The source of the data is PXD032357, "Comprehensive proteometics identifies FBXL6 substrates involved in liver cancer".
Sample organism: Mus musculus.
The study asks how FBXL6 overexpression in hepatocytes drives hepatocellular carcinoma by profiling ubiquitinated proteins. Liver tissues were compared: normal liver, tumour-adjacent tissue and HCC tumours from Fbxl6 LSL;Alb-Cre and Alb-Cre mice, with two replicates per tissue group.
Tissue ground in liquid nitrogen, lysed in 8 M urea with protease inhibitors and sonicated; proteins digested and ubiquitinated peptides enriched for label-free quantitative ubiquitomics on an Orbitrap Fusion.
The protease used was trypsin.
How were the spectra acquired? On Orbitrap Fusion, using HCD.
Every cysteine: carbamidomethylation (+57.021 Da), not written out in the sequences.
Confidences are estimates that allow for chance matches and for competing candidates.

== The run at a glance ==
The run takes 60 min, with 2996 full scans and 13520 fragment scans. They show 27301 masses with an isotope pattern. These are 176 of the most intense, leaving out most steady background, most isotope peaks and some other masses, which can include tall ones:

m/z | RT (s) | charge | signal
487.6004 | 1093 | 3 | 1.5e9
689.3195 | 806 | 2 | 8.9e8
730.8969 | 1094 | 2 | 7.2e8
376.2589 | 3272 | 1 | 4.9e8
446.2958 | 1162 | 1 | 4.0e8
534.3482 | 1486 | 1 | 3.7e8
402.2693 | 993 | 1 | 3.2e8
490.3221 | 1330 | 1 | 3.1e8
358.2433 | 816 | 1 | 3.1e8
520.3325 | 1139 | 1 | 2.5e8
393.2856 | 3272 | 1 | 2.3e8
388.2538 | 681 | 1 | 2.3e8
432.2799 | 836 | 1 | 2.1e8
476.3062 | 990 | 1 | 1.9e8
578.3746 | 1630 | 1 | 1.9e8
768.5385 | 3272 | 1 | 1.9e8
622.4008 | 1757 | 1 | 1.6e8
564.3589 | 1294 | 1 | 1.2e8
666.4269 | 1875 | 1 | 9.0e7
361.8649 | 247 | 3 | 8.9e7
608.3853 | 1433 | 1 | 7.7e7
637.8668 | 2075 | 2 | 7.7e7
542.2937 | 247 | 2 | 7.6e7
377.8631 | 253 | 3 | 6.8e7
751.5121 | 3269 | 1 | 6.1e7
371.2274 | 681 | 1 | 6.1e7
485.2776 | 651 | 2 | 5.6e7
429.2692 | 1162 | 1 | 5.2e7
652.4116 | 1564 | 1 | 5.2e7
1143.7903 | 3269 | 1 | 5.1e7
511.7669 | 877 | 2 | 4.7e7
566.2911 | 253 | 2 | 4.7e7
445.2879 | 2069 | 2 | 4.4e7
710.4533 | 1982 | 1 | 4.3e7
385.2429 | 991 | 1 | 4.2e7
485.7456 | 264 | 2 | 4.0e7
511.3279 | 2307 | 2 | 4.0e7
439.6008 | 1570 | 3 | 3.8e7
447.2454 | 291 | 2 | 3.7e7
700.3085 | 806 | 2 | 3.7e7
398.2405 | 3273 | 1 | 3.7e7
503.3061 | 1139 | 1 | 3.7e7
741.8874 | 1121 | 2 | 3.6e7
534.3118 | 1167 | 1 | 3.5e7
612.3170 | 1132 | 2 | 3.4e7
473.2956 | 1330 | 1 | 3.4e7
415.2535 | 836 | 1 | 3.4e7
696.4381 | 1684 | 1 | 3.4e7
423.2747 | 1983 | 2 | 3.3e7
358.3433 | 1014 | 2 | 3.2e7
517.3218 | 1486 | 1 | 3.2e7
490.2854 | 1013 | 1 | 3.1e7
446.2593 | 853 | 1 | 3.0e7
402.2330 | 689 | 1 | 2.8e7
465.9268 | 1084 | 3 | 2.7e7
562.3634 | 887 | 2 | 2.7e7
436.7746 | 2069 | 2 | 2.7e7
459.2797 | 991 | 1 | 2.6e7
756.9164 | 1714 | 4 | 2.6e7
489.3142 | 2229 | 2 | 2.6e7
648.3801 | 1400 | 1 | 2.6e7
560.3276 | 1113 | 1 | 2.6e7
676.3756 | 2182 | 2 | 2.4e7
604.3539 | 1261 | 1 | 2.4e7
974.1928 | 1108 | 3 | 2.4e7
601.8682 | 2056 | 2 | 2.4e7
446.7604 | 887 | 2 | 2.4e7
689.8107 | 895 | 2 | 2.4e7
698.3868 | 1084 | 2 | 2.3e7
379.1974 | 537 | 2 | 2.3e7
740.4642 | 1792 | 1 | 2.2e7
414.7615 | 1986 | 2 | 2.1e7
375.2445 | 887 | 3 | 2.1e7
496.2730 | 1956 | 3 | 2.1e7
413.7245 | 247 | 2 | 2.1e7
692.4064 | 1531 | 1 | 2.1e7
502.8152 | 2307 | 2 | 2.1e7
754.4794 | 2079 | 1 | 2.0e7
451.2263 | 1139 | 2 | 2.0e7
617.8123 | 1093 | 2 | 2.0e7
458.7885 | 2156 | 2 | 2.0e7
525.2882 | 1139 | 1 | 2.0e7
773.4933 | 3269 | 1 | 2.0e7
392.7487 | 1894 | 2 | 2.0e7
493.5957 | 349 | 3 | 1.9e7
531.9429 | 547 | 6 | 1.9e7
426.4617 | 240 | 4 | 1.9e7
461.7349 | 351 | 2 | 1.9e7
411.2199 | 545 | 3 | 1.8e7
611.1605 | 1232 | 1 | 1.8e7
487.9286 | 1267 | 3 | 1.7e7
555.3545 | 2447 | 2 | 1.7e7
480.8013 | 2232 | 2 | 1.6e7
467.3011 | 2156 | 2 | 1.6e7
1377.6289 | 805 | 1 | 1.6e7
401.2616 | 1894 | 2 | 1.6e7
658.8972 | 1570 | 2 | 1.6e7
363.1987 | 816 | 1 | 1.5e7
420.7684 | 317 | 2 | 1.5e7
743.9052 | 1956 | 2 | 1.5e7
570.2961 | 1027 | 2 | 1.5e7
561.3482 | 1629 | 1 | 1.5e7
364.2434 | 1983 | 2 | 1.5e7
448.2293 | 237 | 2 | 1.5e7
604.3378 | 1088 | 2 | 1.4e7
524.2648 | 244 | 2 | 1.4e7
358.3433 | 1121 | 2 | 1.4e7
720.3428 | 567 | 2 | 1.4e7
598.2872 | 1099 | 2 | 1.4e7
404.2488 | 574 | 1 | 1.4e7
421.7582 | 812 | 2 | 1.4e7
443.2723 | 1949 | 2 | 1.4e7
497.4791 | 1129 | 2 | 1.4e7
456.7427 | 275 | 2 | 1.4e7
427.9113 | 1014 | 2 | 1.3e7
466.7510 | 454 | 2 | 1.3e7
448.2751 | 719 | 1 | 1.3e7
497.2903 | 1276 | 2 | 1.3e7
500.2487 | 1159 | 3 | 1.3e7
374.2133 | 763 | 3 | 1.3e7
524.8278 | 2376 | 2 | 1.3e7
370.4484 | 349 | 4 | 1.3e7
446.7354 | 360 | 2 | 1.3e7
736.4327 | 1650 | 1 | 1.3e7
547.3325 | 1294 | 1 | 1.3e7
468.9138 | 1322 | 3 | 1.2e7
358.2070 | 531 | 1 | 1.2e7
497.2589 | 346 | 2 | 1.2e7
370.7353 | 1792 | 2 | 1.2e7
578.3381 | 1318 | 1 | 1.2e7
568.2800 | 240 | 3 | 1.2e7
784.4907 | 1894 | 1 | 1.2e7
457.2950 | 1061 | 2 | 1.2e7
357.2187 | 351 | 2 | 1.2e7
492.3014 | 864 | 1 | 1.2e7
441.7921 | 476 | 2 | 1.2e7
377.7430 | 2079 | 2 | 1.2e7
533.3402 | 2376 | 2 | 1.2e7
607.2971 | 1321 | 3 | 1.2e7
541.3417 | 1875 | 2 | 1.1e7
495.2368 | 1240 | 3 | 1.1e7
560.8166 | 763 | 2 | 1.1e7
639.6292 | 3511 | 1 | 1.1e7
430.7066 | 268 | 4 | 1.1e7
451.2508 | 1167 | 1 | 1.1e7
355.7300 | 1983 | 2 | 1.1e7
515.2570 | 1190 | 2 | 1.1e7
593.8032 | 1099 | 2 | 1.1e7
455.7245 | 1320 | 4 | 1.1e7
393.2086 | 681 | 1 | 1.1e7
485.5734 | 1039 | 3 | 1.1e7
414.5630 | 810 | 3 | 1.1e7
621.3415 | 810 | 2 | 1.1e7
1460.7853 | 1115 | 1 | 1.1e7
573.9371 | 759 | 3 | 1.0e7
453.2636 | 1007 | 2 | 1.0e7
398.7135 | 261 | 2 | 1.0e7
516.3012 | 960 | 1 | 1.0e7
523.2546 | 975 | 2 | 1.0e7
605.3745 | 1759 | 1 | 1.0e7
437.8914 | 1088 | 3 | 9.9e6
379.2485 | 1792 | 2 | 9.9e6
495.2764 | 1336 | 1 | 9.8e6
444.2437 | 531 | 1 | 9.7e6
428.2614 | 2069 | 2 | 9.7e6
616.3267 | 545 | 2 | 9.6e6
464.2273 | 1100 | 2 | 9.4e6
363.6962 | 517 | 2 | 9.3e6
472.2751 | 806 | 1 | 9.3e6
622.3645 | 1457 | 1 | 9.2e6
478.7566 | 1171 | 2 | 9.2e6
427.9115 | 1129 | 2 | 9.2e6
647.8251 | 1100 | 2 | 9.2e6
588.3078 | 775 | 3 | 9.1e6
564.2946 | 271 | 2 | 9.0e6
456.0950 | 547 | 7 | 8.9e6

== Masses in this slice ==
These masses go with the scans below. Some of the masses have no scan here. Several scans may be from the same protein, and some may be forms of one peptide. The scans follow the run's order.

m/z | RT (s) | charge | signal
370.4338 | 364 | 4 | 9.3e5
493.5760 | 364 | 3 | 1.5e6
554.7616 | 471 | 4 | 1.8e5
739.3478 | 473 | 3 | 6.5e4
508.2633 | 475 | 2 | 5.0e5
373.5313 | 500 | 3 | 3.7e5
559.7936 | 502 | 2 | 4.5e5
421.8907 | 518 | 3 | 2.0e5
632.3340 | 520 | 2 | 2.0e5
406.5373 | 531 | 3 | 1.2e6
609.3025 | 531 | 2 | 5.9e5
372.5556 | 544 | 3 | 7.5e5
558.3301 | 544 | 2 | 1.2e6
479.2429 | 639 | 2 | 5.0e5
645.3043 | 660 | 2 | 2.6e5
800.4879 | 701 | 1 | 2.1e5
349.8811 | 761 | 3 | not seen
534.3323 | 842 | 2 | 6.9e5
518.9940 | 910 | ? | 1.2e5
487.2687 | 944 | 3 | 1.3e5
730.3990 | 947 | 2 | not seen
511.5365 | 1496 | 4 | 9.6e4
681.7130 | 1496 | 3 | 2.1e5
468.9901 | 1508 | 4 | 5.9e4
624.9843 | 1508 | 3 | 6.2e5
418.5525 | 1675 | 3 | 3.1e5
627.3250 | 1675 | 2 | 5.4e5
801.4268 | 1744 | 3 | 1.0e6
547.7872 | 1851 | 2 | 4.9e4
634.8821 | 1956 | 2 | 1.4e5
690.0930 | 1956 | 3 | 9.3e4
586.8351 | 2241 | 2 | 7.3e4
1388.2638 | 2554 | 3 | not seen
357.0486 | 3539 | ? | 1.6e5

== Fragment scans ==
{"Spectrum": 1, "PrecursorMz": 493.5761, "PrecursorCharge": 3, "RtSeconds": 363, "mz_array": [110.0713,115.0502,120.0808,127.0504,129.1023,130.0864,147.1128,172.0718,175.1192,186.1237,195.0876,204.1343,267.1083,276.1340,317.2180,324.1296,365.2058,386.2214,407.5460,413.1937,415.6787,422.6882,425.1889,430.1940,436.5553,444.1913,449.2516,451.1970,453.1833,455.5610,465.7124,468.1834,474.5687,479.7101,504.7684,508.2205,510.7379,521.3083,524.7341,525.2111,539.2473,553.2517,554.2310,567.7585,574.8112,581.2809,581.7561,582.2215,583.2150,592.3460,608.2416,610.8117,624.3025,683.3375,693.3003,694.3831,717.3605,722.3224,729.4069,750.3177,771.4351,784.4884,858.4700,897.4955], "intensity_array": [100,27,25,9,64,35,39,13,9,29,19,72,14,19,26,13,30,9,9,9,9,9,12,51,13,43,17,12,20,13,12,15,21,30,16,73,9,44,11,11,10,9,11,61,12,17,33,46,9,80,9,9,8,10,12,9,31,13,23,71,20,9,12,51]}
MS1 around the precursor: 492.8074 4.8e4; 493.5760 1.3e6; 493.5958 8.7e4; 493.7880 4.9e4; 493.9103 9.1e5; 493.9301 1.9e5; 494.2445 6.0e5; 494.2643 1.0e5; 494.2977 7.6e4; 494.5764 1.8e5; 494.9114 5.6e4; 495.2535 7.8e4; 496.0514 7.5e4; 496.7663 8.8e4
Peak identities:
147.1128 y1 +K
204.1343 y2 +G
317.2180 y3 +I
521.3083 y5 +GF
592.3460 y6 +A
729.4069 y7 +H
365.2058 y7(2+)
897.4955 y9 +PA
449.2516 y9(2+)
610.8117 y12(2+) +GHE
436.5553 y13(3+) +S
455.5610 y14(3+) +G
474.5687 y15(3+) +G
115.0502 b2 +GG
172.0718 b3 +G
453.1833 b6 +SGH
582.2215 b7 +E
750.3177 b9 +PA
444.1913 b10(2+) +H
479.7101 b11(2+) +A
508.2205 b12(2+) +G
581.7561 b13(2+) +F
129.1023 y1-18
130.0864 y1-17
186.1237 y2-18
504.7684 y10-18(2+)
425.1889 a6
554.2310 a7
722.3224 a9
195.0876 int. GH
267.1083 int. HE
276.1340 int. AGF
324.1296 int. GHE
413.1937 int. HAGF
581.2809 int. PAHAGF
110.0713 imm H
120.0808 imm F
ID: GGGSGHEPAHAGFIGK [high, 99%]
Protein: Triokinase/FMN cyclase (Tkfc, Q8VC30)

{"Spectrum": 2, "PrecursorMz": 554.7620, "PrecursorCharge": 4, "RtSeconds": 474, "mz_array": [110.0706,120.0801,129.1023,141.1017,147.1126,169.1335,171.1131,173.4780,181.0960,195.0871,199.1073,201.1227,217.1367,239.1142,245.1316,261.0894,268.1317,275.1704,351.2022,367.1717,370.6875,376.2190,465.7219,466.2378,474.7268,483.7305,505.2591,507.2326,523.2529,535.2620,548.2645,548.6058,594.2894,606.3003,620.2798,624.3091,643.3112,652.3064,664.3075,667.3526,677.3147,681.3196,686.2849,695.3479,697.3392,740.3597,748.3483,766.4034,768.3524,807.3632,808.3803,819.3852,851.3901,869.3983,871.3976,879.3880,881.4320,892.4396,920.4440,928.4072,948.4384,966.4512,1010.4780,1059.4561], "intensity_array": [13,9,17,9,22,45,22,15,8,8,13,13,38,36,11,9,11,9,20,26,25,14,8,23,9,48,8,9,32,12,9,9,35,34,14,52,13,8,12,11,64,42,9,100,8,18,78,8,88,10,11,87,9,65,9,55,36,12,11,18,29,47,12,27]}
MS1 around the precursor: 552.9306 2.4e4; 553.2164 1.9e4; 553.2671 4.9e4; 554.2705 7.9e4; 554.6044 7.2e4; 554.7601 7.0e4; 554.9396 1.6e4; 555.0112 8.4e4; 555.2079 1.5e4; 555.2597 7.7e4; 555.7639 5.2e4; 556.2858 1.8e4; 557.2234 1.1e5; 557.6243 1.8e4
Peak identities:
147.1126 y1 +K
275.1704 y3 +GA
376.2190 y4 +T
505.2591 y5 +E
620.2798 y6 +D
677.3147 y7 +G
748.3483 y8 +A
819.3852 y9 +A
768.3524 y16(2+)
245.1316 b2 +LM
624.3091 b5 +ELH
129.1023 y1-18
201.1227 y2-17
594.2894 y12-18(2+)
606.3003 b5-18
217.1367 a2
110.0706 imm H
ID: LMELHGEGGSSGK(gg)AAGDETGAK [high, 99%]
Protein: Small ribosomal subunit protein eS1 (Rps3a, P97351)

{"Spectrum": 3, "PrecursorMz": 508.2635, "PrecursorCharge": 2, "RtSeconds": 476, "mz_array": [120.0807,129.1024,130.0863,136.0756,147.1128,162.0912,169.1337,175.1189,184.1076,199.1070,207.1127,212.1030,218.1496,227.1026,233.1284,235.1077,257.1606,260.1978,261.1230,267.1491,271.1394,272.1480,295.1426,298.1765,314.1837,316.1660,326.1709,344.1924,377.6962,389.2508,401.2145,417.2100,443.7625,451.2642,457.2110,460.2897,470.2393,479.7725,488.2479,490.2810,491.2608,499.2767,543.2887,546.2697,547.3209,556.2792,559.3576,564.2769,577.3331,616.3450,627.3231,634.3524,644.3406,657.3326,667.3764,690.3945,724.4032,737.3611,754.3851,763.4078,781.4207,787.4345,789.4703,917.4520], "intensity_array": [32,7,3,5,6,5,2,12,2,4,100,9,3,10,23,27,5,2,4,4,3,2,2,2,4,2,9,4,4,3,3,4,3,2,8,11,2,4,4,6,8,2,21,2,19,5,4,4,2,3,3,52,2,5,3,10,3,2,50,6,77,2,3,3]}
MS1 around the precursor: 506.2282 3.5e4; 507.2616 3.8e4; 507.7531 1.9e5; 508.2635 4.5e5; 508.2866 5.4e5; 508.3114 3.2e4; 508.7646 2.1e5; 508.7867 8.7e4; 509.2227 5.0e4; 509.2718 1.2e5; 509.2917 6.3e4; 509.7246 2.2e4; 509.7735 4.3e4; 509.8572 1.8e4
Peak identities:
147.1128 y1 +K
218.1496 y2 +A
460.2897 y3 +K(gg)
547.3209 y4 +S
634.3524 y5 +S
781.4207 y6 +F
235.1077 b2 +SF
129.1024 y1-18
130.0863 y1-17
616.3450 y5-18
763.4078 y6-18
207.1127 a2
267.1491 int. FF-28
295.1426 int. FF
314.1837 int. K(gg)A
401.2145 int. SK(gg)A
417.2100 int. SSK(gg)
488.2479 int. SSK(gg)A
564.2769 int. FSSK(gg)
120.0807 imm F
ID: SFFSSK(gg)AK [high, 99%]
Protein: Sulfotransferase 2A1 (Sult2a1, P52843) (or a close relative)

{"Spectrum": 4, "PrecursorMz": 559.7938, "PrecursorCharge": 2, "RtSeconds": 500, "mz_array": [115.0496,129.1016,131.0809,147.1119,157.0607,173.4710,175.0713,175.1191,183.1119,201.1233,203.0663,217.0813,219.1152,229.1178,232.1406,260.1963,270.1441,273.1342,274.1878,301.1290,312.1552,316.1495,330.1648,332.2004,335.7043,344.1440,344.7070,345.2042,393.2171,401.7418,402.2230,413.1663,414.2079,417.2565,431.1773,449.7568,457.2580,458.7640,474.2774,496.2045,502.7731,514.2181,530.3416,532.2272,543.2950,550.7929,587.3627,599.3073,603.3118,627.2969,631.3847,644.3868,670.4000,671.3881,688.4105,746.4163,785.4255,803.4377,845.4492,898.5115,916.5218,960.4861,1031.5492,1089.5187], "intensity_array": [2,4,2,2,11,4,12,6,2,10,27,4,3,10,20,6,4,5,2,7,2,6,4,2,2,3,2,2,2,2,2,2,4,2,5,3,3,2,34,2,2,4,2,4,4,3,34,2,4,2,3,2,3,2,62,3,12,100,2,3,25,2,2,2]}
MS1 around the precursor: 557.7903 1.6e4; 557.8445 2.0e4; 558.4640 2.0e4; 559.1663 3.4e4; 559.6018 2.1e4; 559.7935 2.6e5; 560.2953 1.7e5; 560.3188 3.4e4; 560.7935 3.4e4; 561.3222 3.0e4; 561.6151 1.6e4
Peak identities:
175.1191 y1 +R
232.1406 y2 +G
474.2774 y3 +K(gg)
587.3627 y4 +L
688.4105 y5 +T
344.7070 y5(2+)
803.4377 y6 +D
402.2230 y6(2+)
916.5218 y7 +L
458.7640 y7(2+)
1031.5492 y8 +D
203.0663 b2 +SD
316.1495 b3 +L
431.1773 b4 +D
532.2272 b5 +T
670.4000 y5-18
671.3881 y5-17
335.7043 y5-18(2+)
785.4255 y6-18
393.2171 y6-18(2+)
898.5115 y7-18
449.7568 y7-18(2+)
413.1663 b4-18
514.2181 b5-18
627.2969 b6-18
175.0713 a2
550.7929 parent-18(2+)
201.1233 int. DL-28
217.0813 int. DT
229.1178 int. DL
312.1552 int. LDT-18
330.1648 int. LDT
344.1440 int. DLD
ID: SDLDTLK(gg)GR [high, 99%]
Protein: Triokinase/FMN cyclase (Tkfc, Q8VC30)

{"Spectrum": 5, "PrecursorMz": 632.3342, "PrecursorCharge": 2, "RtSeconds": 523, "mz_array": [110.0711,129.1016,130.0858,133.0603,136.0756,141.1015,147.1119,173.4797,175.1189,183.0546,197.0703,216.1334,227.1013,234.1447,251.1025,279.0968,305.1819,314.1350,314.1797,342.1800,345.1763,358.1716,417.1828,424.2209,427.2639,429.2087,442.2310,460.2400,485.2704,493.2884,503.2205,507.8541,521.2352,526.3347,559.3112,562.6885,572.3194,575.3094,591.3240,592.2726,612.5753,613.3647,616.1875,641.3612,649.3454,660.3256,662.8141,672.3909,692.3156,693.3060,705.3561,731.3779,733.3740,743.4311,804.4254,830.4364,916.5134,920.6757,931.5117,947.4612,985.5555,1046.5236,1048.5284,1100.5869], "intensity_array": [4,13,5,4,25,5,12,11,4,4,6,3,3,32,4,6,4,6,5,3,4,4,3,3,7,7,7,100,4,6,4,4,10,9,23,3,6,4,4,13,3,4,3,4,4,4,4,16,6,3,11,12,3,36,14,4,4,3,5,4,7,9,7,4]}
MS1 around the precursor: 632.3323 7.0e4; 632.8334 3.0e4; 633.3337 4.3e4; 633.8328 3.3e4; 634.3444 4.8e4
Peak identities:
147.1119 y1 +K
234.1447 y2 +S
460.2400 y4 +PE
559.3112 y5 +V
672.3909 y6 +I
743.4311 y7 +A
985.5555 y8 +K(gg)
493.2884 y8(2+)
1100.5869 y9 +D
279.0968 b2 +YD
521.2352 b3 +K(gg)
592.2726 b4 +A
705.3561 b5 +I
804.4254 b6 +V
129.1016 y1-18
130.0858 y1-17
216.1334 y2-18
345.1763 y3-18
442.2310 y4-18
503.2205 b3-18
251.1025 a2
227.1013 int. PE
314.1350 int. PES
314.1797 int. K(gg)A
358.1716 int. DK(gg)
427.2639 int. K(gg)AI
429.2087 int. DK(gg)A
526.3347 int. K(gg)AIV
136.0756 imm Y
ID: YDK(gg)AIVPESK [high, 99%]
Protein: Phospholipid phosphatase 3 (Plpp3, Q99JY8)

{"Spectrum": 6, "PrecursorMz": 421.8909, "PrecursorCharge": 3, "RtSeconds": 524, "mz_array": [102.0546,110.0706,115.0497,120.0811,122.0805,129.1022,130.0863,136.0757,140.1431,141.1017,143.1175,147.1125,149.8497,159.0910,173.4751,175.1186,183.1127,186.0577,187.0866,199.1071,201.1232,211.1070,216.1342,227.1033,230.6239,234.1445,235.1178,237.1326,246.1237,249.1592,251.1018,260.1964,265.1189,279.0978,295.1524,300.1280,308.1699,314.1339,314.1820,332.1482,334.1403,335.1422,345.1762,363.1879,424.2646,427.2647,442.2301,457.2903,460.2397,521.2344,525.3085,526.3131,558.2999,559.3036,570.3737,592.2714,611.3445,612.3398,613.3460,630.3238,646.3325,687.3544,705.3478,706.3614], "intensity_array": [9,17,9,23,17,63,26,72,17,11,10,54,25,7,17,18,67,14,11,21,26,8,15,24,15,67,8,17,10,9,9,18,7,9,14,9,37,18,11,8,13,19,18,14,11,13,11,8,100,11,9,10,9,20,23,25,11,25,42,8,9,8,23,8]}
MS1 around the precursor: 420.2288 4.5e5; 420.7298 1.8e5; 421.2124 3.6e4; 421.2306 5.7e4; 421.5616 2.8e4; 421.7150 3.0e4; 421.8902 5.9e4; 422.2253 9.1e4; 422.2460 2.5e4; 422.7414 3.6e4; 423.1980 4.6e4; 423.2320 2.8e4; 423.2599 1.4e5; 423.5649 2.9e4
Same neutral mass as scan 5, in a different charge state and at about the same time. Recurring here: scan 5's b2, b3, b4, b5, y1, y2, y4 and y5.
Peak identities:
147.1125 y1 +K
234.1445 y2 +S
363.1879 y3 +E
460.2397 y4 +P
230.6239 y4(2+)
559.3036 y5 +V
279.0978 b2 +YD
521.2344 b3 +K(gg)
592.2714 b4 +A
705.3478 b5 +I
129.1022 y1-18
130.0863 y1-17
216.1342 y2-18
345.1762 y3-18
442.2301 y4-18
251.1018 a2
314.1339 int. PES
427.2647 int. K(gg)AI
102.0546 imm E
136.0757 imm Y
ID: YDK(gg)AIVPESK [high, 99%]
Protein: Phospholipid phosphatase 3 (Plpp3, Q99JY8)

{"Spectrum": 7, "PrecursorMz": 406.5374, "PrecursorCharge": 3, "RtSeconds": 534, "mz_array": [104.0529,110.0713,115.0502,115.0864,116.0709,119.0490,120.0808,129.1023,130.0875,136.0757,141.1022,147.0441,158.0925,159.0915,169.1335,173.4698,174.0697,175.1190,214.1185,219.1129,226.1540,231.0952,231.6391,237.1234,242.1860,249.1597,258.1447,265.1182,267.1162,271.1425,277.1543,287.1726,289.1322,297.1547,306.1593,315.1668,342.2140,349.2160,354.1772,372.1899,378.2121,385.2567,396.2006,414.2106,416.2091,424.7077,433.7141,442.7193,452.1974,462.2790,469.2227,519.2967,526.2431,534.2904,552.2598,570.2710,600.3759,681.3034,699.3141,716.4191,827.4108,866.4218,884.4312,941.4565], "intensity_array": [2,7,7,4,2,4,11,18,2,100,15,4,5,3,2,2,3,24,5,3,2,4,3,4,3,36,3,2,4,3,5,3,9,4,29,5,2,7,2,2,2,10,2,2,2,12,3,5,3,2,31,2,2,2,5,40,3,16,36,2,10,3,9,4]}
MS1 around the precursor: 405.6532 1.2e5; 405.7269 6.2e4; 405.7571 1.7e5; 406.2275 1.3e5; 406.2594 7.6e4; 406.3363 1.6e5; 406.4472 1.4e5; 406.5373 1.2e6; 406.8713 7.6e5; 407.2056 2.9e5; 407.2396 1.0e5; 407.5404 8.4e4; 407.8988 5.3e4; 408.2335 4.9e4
Peak identities:
175.1190 y1 +R
306.1593 y2 +M
469.2227 y3 +Y
570.2710 y4 +T
699.3141 y5 +E
941.4565 y6 +K(gg)
277.1543 b2 +YI
519.2967 b3 +K(gg)
158.0925 y1-17
289.1322 y2-17
452.1974 y3-17
552.2598 y4-18
681.3034 y5-18
249.1597 a2
237.1234 int. TY-28
265.1182 int. TY
354.1772 int. K(gg)E-18
372.1899 int. K(gg)E
104.0529 imm M
136.0757 imm Y
ID: YIK(gg)ETYMR [high, 99%]
Protein: Peroxisomal acyl-coenzyme A oxidase 1 (Acox1, Q9R0H0)

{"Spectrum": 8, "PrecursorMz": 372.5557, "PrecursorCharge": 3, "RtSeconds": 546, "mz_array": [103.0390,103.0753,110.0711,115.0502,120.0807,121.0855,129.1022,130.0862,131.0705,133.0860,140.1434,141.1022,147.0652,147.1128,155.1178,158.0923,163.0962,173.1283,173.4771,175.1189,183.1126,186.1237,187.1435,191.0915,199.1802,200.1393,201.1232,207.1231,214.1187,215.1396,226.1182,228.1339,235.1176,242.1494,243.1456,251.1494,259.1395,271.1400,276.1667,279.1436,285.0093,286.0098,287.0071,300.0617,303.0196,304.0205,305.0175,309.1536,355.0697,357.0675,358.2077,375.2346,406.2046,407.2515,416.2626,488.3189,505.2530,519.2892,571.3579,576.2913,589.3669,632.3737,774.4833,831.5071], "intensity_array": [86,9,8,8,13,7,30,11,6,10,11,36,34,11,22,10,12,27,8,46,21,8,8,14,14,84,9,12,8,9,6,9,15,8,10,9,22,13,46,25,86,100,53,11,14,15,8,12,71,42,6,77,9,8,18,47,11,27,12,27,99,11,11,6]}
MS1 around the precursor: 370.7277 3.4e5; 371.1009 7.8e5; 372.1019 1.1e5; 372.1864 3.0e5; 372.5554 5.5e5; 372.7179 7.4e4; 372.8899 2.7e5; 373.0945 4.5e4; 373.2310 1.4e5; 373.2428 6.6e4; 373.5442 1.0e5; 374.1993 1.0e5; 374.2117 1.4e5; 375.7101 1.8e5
Peak identities:
175.1189 y1 +R
276.1667 y2 +T
375.2346 y3 +V
488.3189 y4 +L
589.3669 y5 +T
831.5071 y6 +K(gg)
228.1339 b2 +NI
158.0923 y1-17
259.1395 y2-17
358.2077 y3-17
571.3579 y5-18
407.2515 y6-18(2+)
200.1393 a2
ID: NIGK(gg)TLVTR [high, 99%]
Protein: Small ribosomal subunit protein eS1 (Rps3a, P97351)

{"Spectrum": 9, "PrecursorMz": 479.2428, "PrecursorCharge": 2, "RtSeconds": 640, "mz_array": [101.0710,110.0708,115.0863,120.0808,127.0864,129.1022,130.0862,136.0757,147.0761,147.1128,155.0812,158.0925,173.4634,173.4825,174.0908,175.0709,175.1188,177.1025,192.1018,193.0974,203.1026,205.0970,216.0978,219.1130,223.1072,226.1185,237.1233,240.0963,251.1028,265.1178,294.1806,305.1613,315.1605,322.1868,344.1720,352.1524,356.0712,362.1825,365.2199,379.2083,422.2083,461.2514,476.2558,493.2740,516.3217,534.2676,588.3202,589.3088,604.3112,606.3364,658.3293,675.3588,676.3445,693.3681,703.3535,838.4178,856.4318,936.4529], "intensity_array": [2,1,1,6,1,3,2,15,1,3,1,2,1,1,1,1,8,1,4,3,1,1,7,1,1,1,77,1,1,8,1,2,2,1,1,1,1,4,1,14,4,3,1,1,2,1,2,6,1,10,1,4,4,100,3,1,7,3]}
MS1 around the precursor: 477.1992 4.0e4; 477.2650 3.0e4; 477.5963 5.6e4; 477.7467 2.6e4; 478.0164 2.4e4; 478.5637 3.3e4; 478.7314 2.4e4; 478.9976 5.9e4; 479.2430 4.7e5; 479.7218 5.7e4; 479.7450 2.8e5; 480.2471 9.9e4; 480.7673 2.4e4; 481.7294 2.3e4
Peak identities:
175.1188 y1 +R
322.1868 y2 +F
379.2083 y3 +G
606.3364 y5 +QV
693.3681 y6 +S
856.4318 y7 +Y
265.1178 b2 +TY
352.1524 b3 +S
158.0925 y1-17
305.1613 y2-17
362.1825 y3-17
461.2514 y4-17
589.3088 y5-17
675.3588 y6-18
676.3445 y6-17
838.4178 y7-18
237.1233 a2
177.1025 int. GF-28
205.0970 int. GF
216.0978 int. SQ
223.1072 int. YS-28
251.1028 int. YS
101.0710 imm Q
120.0808 imm F
136.0757 imm Y
ID: TYSQVGFR [high, 99%]
Protein: Mitochondrial ornithine transporter 1 (Slc25a15, Q9WVD5)

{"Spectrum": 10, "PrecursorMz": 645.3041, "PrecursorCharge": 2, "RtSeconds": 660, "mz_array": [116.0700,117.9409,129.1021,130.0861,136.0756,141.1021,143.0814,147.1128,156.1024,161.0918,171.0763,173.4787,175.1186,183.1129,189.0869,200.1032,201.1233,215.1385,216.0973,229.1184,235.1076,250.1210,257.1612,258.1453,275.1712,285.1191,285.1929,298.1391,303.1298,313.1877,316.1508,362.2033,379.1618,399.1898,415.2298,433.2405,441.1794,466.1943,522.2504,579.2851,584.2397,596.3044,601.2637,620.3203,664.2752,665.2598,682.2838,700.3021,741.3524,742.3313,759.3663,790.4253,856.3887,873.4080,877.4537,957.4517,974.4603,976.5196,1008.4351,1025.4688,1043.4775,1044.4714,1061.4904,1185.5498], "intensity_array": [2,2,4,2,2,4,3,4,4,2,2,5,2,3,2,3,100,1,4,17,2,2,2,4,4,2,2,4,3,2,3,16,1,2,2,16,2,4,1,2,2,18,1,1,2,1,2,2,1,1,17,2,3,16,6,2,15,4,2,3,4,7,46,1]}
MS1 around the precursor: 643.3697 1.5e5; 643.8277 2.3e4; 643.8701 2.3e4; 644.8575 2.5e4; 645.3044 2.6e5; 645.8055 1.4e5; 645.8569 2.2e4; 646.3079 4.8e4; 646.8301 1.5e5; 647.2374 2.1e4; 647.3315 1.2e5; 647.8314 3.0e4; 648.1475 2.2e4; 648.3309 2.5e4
Peak identities:
147.1128 y1 +K
275.1712 y2 +Q
362.2033 y3 +S
433.2405 y4 +A
596.3044 y5 +Y
759.3663 y6 +Y
873.4080 y7 +N
974.4603 y8 +T
1061.4904 y9 +S
229.1184 b2 +DI
316.1508 b3 +S
129.1021 y1-18
130.0861 y1-17
257.1612 y2-18
258.1453 y2-17
415.2298 y4-18
741.3524 y6-18
856.3887 y7-17
1043.4775 y9-18
1044.4714 y9-17
298.1391 b3-18
399.1898 b4-18
201.1233 a2
161.0918 int. ST-28
171.0763 int. ST-18
189.0869 int. ST
216.0973 int. TN
235.1076 int. YA
285.1191 int. STN-18
303.1298 int. STN
379.1618 int. TNY
441.1794 int. NYY
466.1943 int. STNY
136.0756 imm Y
ID: DISTNYYASQK [high, 99%]
Protein: Endoplasmin (Hsp90b1, P08113)

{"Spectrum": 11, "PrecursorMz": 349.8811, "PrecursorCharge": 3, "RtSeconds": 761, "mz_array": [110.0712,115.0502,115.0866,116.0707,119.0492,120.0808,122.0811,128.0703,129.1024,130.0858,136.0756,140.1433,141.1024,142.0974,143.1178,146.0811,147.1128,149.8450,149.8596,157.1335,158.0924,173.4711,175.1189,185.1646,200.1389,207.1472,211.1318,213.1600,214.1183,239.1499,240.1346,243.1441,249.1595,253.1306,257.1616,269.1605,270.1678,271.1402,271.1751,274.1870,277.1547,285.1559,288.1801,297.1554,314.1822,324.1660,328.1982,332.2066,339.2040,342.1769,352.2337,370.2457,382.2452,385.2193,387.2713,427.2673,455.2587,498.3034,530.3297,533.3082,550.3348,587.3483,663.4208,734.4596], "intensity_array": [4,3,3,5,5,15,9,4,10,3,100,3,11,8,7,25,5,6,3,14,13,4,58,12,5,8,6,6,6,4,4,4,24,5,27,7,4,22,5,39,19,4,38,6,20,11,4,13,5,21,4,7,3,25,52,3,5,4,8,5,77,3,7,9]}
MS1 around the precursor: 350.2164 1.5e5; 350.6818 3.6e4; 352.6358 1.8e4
Peak identities:
175.1189 y1 +R
274.1870 y2 +V
387.2713 y3 +L
550.3348 y4 +Y
663.4208 y5 +I
734.4596 y6 +A
314.1822 b2 +AK(gg)
385.2193 b3 +A
498.3034 b4 +I
158.0924 y1-17
257.1616 y2-17
370.2457 y3-17
533.3082 y4-17
297.1554 b2-17
185.1646 int. LV-28
213.1600 int. LV
249.1595 int. IY-28
277.1547 int. IY
427.2673 int. K(gg)AI
136.0756 imm Y
ID: AK(gg)AIYLVR [high, 99%]
Protein: Sulfotransferase 2A1 (Sult2a1, P52843)

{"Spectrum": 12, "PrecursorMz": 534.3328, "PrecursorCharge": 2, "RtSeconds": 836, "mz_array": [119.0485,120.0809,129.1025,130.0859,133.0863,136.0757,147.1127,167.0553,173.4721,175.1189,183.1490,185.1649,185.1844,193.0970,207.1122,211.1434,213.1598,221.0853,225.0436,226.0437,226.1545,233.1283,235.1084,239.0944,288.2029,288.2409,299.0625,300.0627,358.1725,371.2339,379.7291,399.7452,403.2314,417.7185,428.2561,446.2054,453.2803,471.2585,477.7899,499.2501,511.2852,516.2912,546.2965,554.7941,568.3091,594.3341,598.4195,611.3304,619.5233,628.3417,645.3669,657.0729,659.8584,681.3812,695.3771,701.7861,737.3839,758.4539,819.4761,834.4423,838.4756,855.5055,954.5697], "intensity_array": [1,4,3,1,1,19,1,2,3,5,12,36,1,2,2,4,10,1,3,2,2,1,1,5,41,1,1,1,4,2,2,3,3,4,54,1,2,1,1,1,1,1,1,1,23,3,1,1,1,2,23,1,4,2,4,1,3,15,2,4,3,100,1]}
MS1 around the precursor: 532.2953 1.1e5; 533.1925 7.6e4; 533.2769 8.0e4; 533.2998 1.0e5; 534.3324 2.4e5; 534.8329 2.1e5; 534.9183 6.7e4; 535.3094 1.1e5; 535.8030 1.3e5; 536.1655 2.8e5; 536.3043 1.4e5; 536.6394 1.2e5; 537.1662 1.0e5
Peak identities:
175.1189 y1 +R
288.2029 y2 +I
403.2314 y3 +D
645.3669 y4 +K(gg)
758.4539 y5 +I
379.7291 y5(2+)
855.5055 y6 +P
428.2561 y6(2+)
954.5697 y7 +V
477.7899 y7(2+)
213.1598 b2 +IV
628.3417 y4-17
838.4756 y6-17
185.1649 a2
183.1490 int. PI-28
211.1434 int. PI
358.1725 int. K(gg)D
453.2803 int. PIK(gg)
471.2585 int. IK(gg)D
568.3091 int. PIK(gg)D
ID: IVPIK(gg)DIR [high, 99%]
Protein: Insulin-degrading enzyme (Ide, Q9JHR7)

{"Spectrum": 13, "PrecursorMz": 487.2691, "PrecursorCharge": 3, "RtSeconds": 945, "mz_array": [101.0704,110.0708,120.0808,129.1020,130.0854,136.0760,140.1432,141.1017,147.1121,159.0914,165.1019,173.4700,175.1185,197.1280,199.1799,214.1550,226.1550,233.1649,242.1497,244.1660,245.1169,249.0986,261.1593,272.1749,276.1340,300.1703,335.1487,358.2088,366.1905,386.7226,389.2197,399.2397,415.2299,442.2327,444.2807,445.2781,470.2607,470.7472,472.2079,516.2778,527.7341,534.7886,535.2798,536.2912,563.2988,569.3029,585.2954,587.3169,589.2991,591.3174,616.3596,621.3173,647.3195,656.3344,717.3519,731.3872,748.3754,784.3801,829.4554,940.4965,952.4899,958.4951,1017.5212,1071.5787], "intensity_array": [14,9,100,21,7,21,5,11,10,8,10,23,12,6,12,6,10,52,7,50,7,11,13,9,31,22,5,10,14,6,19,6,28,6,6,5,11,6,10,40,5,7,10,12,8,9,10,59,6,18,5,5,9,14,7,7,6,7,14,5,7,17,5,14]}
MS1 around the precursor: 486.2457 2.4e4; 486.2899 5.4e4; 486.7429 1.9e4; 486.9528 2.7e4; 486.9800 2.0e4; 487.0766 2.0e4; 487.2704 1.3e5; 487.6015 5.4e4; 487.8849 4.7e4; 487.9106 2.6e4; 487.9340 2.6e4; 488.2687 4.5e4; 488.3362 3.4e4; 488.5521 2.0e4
Peak identities:
147.1121 y1 +K
244.1660 y2 +P
358.2088 y3 +N
415.2299 y4 +G
516.2778 y5 +T
587.3169 y6 +A
829.4554 y7 +K(gg)
958.4951 y8 +E
1071.5787 y9 +L
536.2912 y9(2+)
261.1593 b2 +LF
389.2197 b3 +Q
129.1020 y1-18
130.0854 y1-17
226.1550 y2-18
569.3029 y6-18
940.4965 y8-18
470.7472 y8-18(2+)
591.3174 y10-18(2+)
233.1649 a2
214.1550 int. QL-28
242.1497 int. QL
276.1340 int. FQ
101.0704 imm Q
120.0808 imm F
ID: LFQLEK(gg)ATGNPK [high, 99%]
Protein: Insulin-degrading enzyme (Ide, Q9JHR7)

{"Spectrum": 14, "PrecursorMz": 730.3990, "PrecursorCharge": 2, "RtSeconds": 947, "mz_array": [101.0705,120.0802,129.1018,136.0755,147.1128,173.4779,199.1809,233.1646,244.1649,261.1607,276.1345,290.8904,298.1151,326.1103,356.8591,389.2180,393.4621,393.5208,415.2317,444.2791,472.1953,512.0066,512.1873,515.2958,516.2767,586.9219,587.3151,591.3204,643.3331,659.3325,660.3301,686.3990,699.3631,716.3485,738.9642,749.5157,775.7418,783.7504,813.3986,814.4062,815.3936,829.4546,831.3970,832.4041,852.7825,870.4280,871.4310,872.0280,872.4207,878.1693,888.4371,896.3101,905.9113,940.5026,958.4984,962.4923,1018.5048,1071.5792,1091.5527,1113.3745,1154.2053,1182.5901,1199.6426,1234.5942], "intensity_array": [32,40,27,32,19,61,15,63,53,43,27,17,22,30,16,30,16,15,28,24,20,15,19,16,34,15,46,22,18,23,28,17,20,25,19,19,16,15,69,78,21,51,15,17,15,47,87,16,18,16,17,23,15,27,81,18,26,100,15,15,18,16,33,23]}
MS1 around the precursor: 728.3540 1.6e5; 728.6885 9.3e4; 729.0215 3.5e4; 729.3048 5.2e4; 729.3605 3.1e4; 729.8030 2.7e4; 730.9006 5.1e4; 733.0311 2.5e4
The same neutral mass as scan 13, at another charge and at about the same time. Recurring here: scan 13's y1, y2, y4, y5, y6, y7, y8 and y9.
Peak identities:
147.1128 y1 +K
244.1649 y2 +P
415.2317 y4 +GN
516.2767 y5 +T
587.3151 y6 +A
829.4546 y7 +K(gg)
958.4984 y8 +E
1071.5792 y9 +L
1199.6426 y10 +Q
261.1607 b2 +LF
389.2180 b3 +Q
129.1018 y1-18
591.3204 y10-18(2+)
233.1646 a2
101.0705 imm Q
120.0802 imm F
ID: LFQLEK(gg)ATGNPK [high, 99%]
Protein: Insulin-degrading enzyme (Ide, Q9JHR7)

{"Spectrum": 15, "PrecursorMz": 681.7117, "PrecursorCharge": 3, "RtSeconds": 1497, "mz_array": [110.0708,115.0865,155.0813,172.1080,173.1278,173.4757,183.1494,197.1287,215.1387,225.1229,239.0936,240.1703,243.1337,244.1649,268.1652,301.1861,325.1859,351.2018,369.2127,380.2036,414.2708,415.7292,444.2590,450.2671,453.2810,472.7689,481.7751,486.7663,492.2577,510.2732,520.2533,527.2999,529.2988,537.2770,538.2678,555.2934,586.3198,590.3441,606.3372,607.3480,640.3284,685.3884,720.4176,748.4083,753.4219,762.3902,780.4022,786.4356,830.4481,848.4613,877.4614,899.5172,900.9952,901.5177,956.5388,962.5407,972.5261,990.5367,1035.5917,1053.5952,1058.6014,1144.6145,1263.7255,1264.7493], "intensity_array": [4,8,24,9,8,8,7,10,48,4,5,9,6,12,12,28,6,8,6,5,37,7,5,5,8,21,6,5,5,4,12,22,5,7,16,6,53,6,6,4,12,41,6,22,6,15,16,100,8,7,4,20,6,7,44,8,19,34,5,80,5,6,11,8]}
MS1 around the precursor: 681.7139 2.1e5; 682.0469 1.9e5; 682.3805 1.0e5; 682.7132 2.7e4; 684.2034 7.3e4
Peak identities:
244.1649 y2 +PK
301.1861 y3 +G
414.2708 y4 +I
529.2988 y5 +D
586.3198 y6 +G
685.3884 y7 +V
786.4356 y8 +T
899.5172 y9 +I
450.2671 y9(2+)
956.5388 y10 +G
1053.5952 y11 +P
527.2999 y11(2+)
1263.7255 y13 +PL
900.9952 y17(2+)
243.1337 b2 +EI
538.2678 b5 +GTH
780.4022 b6 +K(gg)
877.4614 b7 +P
990.5367 b8 +L
1144.6145 b10 +PG
1035.5917 y11-18
225.1229 b2-18
520.2533 b5-18
762.3902 b6-18
972.5261 b8-18
486.7663 b8-18(2+)
215.1387 a2
962.5407 a8
155.0813 int. PG
268.1652 int. LPG
369.2127 int. PGIT
380.2036 int. HK(gg)
453.2810 int. K(gg)PL
590.3441 int. HK(gg)PL
110.0708 imm H
ID: EIGTHK(gg)PLPGITVGDIGPK [high, 99%]
Protein: Peroxisomal acyl-coenzyme A oxidase 1 (Acox1, Q9R0H0)

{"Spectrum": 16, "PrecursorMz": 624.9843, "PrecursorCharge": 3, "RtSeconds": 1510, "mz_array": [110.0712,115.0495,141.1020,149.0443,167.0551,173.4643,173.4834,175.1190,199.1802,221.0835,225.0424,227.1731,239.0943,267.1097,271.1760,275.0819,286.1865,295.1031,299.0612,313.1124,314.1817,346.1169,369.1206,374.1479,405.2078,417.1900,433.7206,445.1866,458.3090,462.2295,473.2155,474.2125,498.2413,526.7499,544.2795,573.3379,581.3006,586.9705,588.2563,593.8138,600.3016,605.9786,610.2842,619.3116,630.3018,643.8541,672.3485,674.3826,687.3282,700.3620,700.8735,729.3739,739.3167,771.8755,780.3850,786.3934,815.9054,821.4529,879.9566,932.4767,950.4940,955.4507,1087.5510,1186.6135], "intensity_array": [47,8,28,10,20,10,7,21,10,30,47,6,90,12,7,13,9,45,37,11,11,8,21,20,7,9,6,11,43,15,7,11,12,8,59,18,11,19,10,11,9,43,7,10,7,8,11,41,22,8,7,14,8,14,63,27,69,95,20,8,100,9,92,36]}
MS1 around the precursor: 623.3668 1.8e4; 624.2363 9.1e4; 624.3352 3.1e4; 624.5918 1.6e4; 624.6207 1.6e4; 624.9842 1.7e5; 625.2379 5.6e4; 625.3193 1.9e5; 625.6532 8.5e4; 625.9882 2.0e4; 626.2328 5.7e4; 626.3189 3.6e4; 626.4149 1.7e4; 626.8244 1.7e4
Peak identities:
175.1190 y1 +R
458.3090 y4 +AVI
573.3379 y5 +D
674.3826 y6 +T
821.4529 y7 +F
950.4940 y8 +E
1087.5510 y9 +H
544.2795 y9(2+)
1186.6135 y10 +V
593.8138 y10(2+)
780.3850 y13(2+) +CNV
815.9054 y14(2+) +A
314.1817 b2 +K(gg)A
474.2125 b3 +C
588.2563 b4 +N
687.3282 b5 +V
786.3934 b6 +V
462.2295 b7(2+) +H
526.7499 b8(2+) +E
271.1760 y2-17
932.4767 y8-18
771.8755 y13-17(2+)
286.1865 a2
619.3116 parent-17(3+)
267.1097 int. HE
275.0819 int. CN
346.1169 int. ACN
374.1479 int. CNV
445.1866 int. ACNV
473.2155 int. CNVV
110.0712 imm H
ID: K(gg)ACNVVHEFTDAVIR [high, 99%]
Protein: Leukotriene-B4 omega-hydroxylase 3 (Cyp4f14, Q9EP75)

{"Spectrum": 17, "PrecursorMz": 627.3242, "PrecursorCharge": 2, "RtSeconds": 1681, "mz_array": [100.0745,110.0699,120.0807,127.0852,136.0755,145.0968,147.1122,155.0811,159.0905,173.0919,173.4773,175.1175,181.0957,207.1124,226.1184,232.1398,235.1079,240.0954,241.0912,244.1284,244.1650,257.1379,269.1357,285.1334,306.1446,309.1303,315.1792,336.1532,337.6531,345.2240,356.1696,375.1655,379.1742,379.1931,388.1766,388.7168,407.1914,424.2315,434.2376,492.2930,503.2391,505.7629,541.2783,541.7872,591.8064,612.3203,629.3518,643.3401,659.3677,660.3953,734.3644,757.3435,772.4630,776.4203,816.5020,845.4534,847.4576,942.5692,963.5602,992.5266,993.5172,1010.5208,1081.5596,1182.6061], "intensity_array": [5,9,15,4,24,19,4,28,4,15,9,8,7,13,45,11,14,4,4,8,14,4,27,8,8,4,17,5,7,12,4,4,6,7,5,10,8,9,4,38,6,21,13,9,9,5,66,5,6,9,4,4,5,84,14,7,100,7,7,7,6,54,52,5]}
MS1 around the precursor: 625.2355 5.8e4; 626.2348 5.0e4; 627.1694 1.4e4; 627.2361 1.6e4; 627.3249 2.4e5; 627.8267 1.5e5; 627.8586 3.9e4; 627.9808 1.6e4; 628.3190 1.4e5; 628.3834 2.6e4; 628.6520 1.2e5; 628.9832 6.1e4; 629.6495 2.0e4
Peak identities:
175.1175 y1 +R
232.1398 y2 +G
345.2240 y3 +L
492.2930 y4 +F
629.3518 y5 +H
315.1792 y5(2+)
776.4203 y6 +F
388.7168 y6(2+)
847.4576 y7 +A
424.2315 y7(2+)
1010.5208 y8 +Y
505.7629 y8(2+)
1081.5596 y9 +A
541.2783 y9(2+)
1182.6061 y10 +T
591.8064 y10(2+)
173.0919 b2 +AT
244.1284 b3 +A
407.1914 b4 +Y
612.3203 y5-17
155.0811 b2-18
226.1184 b3-18
145.0968 a2
207.1124 int. AY-28
235.1079 int. AY
257.1379 int. FH-28
285.1334 int. FH
306.1446 int. AYA
336.1532 int. TAY
356.1696 int. AFH
503.2391 int. AFHF
110.0699 imm H
120.0807 imm F
136.0755 imm Y
ID: ATAYAFHFLGR [high, 99%]
Protein: Peroxisomal acyl-coenzyme A oxidase 1 (Acox1, Q9R0H0)

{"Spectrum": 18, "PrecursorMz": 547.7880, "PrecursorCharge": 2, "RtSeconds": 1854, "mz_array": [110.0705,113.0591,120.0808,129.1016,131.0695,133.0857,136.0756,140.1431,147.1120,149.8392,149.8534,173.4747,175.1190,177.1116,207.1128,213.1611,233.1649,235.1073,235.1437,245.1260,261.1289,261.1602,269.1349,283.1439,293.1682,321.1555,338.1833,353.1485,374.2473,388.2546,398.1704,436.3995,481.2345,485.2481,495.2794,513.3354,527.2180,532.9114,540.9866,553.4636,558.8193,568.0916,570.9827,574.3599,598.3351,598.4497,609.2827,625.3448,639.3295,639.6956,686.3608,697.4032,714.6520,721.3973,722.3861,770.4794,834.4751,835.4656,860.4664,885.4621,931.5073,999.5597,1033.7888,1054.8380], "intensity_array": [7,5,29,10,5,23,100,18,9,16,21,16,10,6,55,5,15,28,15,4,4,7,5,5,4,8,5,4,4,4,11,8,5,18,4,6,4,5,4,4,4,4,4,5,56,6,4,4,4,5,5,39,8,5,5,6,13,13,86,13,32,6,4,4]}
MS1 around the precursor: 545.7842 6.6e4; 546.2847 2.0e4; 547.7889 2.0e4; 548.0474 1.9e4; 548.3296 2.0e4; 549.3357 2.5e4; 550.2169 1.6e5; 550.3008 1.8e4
Peak identities:
175.1190 y1 +R
338.1833 y2 +Y
485.2481 y3 +F
598.3351 y4 +L
697.4032 y5 +V
860.4664 y6 +Y
931.5073 y7 +A
235.1073 b2 +YA
398.1704 b3 +Y
321.1555 y2-17
207.1128 a2
213.1611 int. VL
233.1649 int. LF-28
261.1602 int. LF
120.0808 imm F
136.0756 imm Y
ID: YAYVLFYR [high, 99%]
Protein: Ubiquitin carboxyl-terminal hydrolase 19 (Usp19, Q3UJD6)

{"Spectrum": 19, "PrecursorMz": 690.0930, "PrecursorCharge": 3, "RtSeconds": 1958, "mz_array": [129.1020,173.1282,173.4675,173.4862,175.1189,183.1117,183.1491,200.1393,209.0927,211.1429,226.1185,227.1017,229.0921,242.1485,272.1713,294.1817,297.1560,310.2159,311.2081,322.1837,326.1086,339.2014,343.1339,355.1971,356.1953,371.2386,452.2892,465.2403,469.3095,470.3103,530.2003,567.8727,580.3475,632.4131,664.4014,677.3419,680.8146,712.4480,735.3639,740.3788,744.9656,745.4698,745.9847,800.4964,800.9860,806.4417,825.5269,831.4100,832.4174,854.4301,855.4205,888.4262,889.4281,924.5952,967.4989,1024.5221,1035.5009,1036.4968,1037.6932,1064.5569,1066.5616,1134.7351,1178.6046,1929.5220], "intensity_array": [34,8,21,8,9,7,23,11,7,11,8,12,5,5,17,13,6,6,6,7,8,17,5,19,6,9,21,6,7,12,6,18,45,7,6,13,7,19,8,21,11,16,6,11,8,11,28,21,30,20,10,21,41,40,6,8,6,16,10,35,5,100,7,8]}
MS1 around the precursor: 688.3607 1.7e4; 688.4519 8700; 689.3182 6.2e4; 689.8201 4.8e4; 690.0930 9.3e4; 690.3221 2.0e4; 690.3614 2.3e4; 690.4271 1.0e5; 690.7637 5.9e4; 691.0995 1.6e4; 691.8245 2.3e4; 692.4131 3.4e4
Peak identities: no assignments
ID: no peptide assigned
Seems to contain ions of: GGGGNFGPGPGSNFR (2+), giving y1 175.1189, b4 229.0921, b5 343.1339, y8 831.4100, y9 888.4262, y10 1035.5009

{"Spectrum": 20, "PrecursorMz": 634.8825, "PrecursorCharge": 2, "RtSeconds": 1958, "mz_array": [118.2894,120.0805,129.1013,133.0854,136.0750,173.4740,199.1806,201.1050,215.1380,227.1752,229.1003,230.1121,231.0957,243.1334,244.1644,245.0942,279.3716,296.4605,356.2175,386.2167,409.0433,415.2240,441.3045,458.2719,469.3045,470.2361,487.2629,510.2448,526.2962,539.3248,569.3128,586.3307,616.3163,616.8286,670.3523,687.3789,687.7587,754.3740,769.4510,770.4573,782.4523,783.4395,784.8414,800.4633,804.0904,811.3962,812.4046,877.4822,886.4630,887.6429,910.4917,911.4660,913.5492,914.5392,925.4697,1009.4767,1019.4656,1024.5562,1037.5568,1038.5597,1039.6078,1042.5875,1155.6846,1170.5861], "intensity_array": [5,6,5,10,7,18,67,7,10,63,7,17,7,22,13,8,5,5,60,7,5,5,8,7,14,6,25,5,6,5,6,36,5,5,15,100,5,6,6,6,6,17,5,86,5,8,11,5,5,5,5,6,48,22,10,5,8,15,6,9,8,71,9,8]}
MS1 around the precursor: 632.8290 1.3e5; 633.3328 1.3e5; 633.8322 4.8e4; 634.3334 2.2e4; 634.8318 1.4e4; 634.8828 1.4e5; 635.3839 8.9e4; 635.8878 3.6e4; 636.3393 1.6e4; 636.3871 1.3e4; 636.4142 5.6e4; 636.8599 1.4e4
Peak identities:
230.1121 y2 +PN
386.2167 y3 +R
487.2629 y4 +T
586.3307 y5 +V
687.3789 y6 +T
800.4633 y7 +L
913.5492 y8 +L
1042.5875 y9 +E
1155.6846 y10 +L
227.1752 b2 +IL
356.2175 b3 +E
469.3045 b4 +L
470.2361 y4-17
569.3128 y5-17
670.3523 y6-17
782.4523 y7-18
783.4395 y7-17
199.1806 a2
441.3045 a4
215.1380 int. LT
243.1334 int. LE
458.2719 int. TVTR
ID: ILELLTVTRPN [high, 99%]
Protein: Peroxisomal acyl-coenzyme A oxidase 1 (Acox1, Q9R0H0)

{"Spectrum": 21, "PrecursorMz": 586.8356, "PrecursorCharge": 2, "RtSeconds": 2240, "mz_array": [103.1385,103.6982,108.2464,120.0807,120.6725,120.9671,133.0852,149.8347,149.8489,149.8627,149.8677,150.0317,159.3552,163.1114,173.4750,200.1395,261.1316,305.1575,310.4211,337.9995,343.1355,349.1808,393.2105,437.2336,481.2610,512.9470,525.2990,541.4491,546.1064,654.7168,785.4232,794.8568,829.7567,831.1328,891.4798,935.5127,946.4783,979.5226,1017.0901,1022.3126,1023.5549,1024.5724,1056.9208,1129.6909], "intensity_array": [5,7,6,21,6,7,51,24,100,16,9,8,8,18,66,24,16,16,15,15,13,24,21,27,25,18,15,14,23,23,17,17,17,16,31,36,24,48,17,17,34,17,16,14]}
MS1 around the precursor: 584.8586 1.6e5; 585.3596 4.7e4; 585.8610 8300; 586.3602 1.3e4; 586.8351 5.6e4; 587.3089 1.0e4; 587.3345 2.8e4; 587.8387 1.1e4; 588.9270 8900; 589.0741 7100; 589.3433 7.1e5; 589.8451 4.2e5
Peak identities: no assignments
ID: no reliable match

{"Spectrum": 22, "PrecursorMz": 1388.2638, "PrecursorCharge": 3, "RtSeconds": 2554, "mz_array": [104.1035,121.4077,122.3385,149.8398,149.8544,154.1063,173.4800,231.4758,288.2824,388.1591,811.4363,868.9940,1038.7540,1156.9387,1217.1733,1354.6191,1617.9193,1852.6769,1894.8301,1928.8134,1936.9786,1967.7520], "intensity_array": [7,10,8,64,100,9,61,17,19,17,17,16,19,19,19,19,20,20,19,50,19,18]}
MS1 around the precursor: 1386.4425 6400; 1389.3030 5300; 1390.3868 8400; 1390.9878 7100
Peak identities: no assignments
ID: no reliable match

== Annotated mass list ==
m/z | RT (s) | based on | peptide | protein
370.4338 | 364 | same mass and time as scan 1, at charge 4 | GGGSGHEPAHAGFIGK | Tkfc
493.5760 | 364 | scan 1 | GGGSGHEPAHAGFIGK | Tkfc
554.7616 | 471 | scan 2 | LMELHGEGGSSGK(gg)AAGDETGAK | Rps3a
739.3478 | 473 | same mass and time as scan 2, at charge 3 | LMELHGEGGSSGK(gg)AAGDETGAK | Rps3a
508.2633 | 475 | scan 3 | SFFSSK(gg)AK | Sult2a1 (or a close relative)
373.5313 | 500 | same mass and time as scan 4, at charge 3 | SDLDTLK(gg)GR | Tkfc
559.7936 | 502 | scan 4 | SDLDTLK(gg)GR | Tkfc
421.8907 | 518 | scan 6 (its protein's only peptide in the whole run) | YDK(gg)AIVPESK | Plpp3 (rests on one peptide)
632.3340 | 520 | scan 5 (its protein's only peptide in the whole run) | YDK(gg)AIVPESK | Plpp3 (rests on one peptide)
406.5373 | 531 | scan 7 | YIK(gg)ETYMR | Acox1
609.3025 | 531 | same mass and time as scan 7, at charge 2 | YIK(gg)ETYMR | Acox1
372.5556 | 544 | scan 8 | NIGK(gg)TLVTR | Rps3a
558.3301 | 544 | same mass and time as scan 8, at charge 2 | NIGK(gg)TLVTR | Rps3a
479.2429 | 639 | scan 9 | TYSQVGFR | Slc25a15
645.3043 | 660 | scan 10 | DISTNYYASQK | Hsp90b1
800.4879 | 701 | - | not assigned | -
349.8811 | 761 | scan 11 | AK(gg)AIYLVR | Sult2a1
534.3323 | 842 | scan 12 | IVPIK(gg)DIR | Ide
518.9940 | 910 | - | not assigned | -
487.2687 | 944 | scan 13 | LFQLEK(gg)ATGNPK | Ide
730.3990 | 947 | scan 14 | LFQLEK(gg)ATGNPK | Ide
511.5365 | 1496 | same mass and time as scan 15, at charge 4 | EIGTHK(gg)PLPGITVGDIGPK | Acox1
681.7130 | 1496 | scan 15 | EIGTHK(gg)PLPGITVGDIGPK | Acox1
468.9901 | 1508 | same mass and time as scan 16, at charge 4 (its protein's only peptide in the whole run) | K(gg)ACNVVHEFTDAVIR | Cyp4f14 (rests on one peptide)
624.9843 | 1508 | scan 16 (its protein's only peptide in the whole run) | K(gg)ACNVVHEFTDAVIR | Cyp4f14 (rests on one peptide)
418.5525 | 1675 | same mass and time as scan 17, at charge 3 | ATAYAFHFLGR | Acox1
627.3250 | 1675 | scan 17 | ATAYAFHFLGR | Acox1
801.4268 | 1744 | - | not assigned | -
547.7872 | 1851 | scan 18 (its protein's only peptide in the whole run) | YAYVLFYR | Usp19 (rests on one peptide)
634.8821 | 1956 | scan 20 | ILELLTVTRPN | Acox1
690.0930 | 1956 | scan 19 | not assigned | -
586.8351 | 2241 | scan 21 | not assigned | -
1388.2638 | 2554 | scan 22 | not assigned | -
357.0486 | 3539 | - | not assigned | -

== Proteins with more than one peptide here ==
- Scans 1 and 4: 2 peptides of Triokinase/FMN cyclase (Tkfc, Q8VC30). These scans cover residues 40-48 and 54-69 of its 578 residues.
- Scans 2 and 8: 2 peptides of Small ribosomal subunit protein eS1 (Rps3a, P97351). These scans cover residues 43-51 and 228-249 of its 264 residues.
- Scans 3 and 11: 2 peptides of Sulfotransferase 2A1 (Sult2a1, P52843). These scans cover residues 108-121 of its 285 residues. 1 of the peptides could also come from a close relative.
- Scans 7, 15, 17 and 20: 4 peptides of Peroxisomal acyl-coenzyme A oxidase 1 (Acox1, Q9R0H0). These scans cover residues 211-229, 336-354 and 592-602 of its 661 residues.
- Scans 12, 13 and 14: 2 peptides of Insulin-degrading enzyme (Ide, Q9JHR7). These scans cover residues 201-212 and 304-311 of its 1019 residues.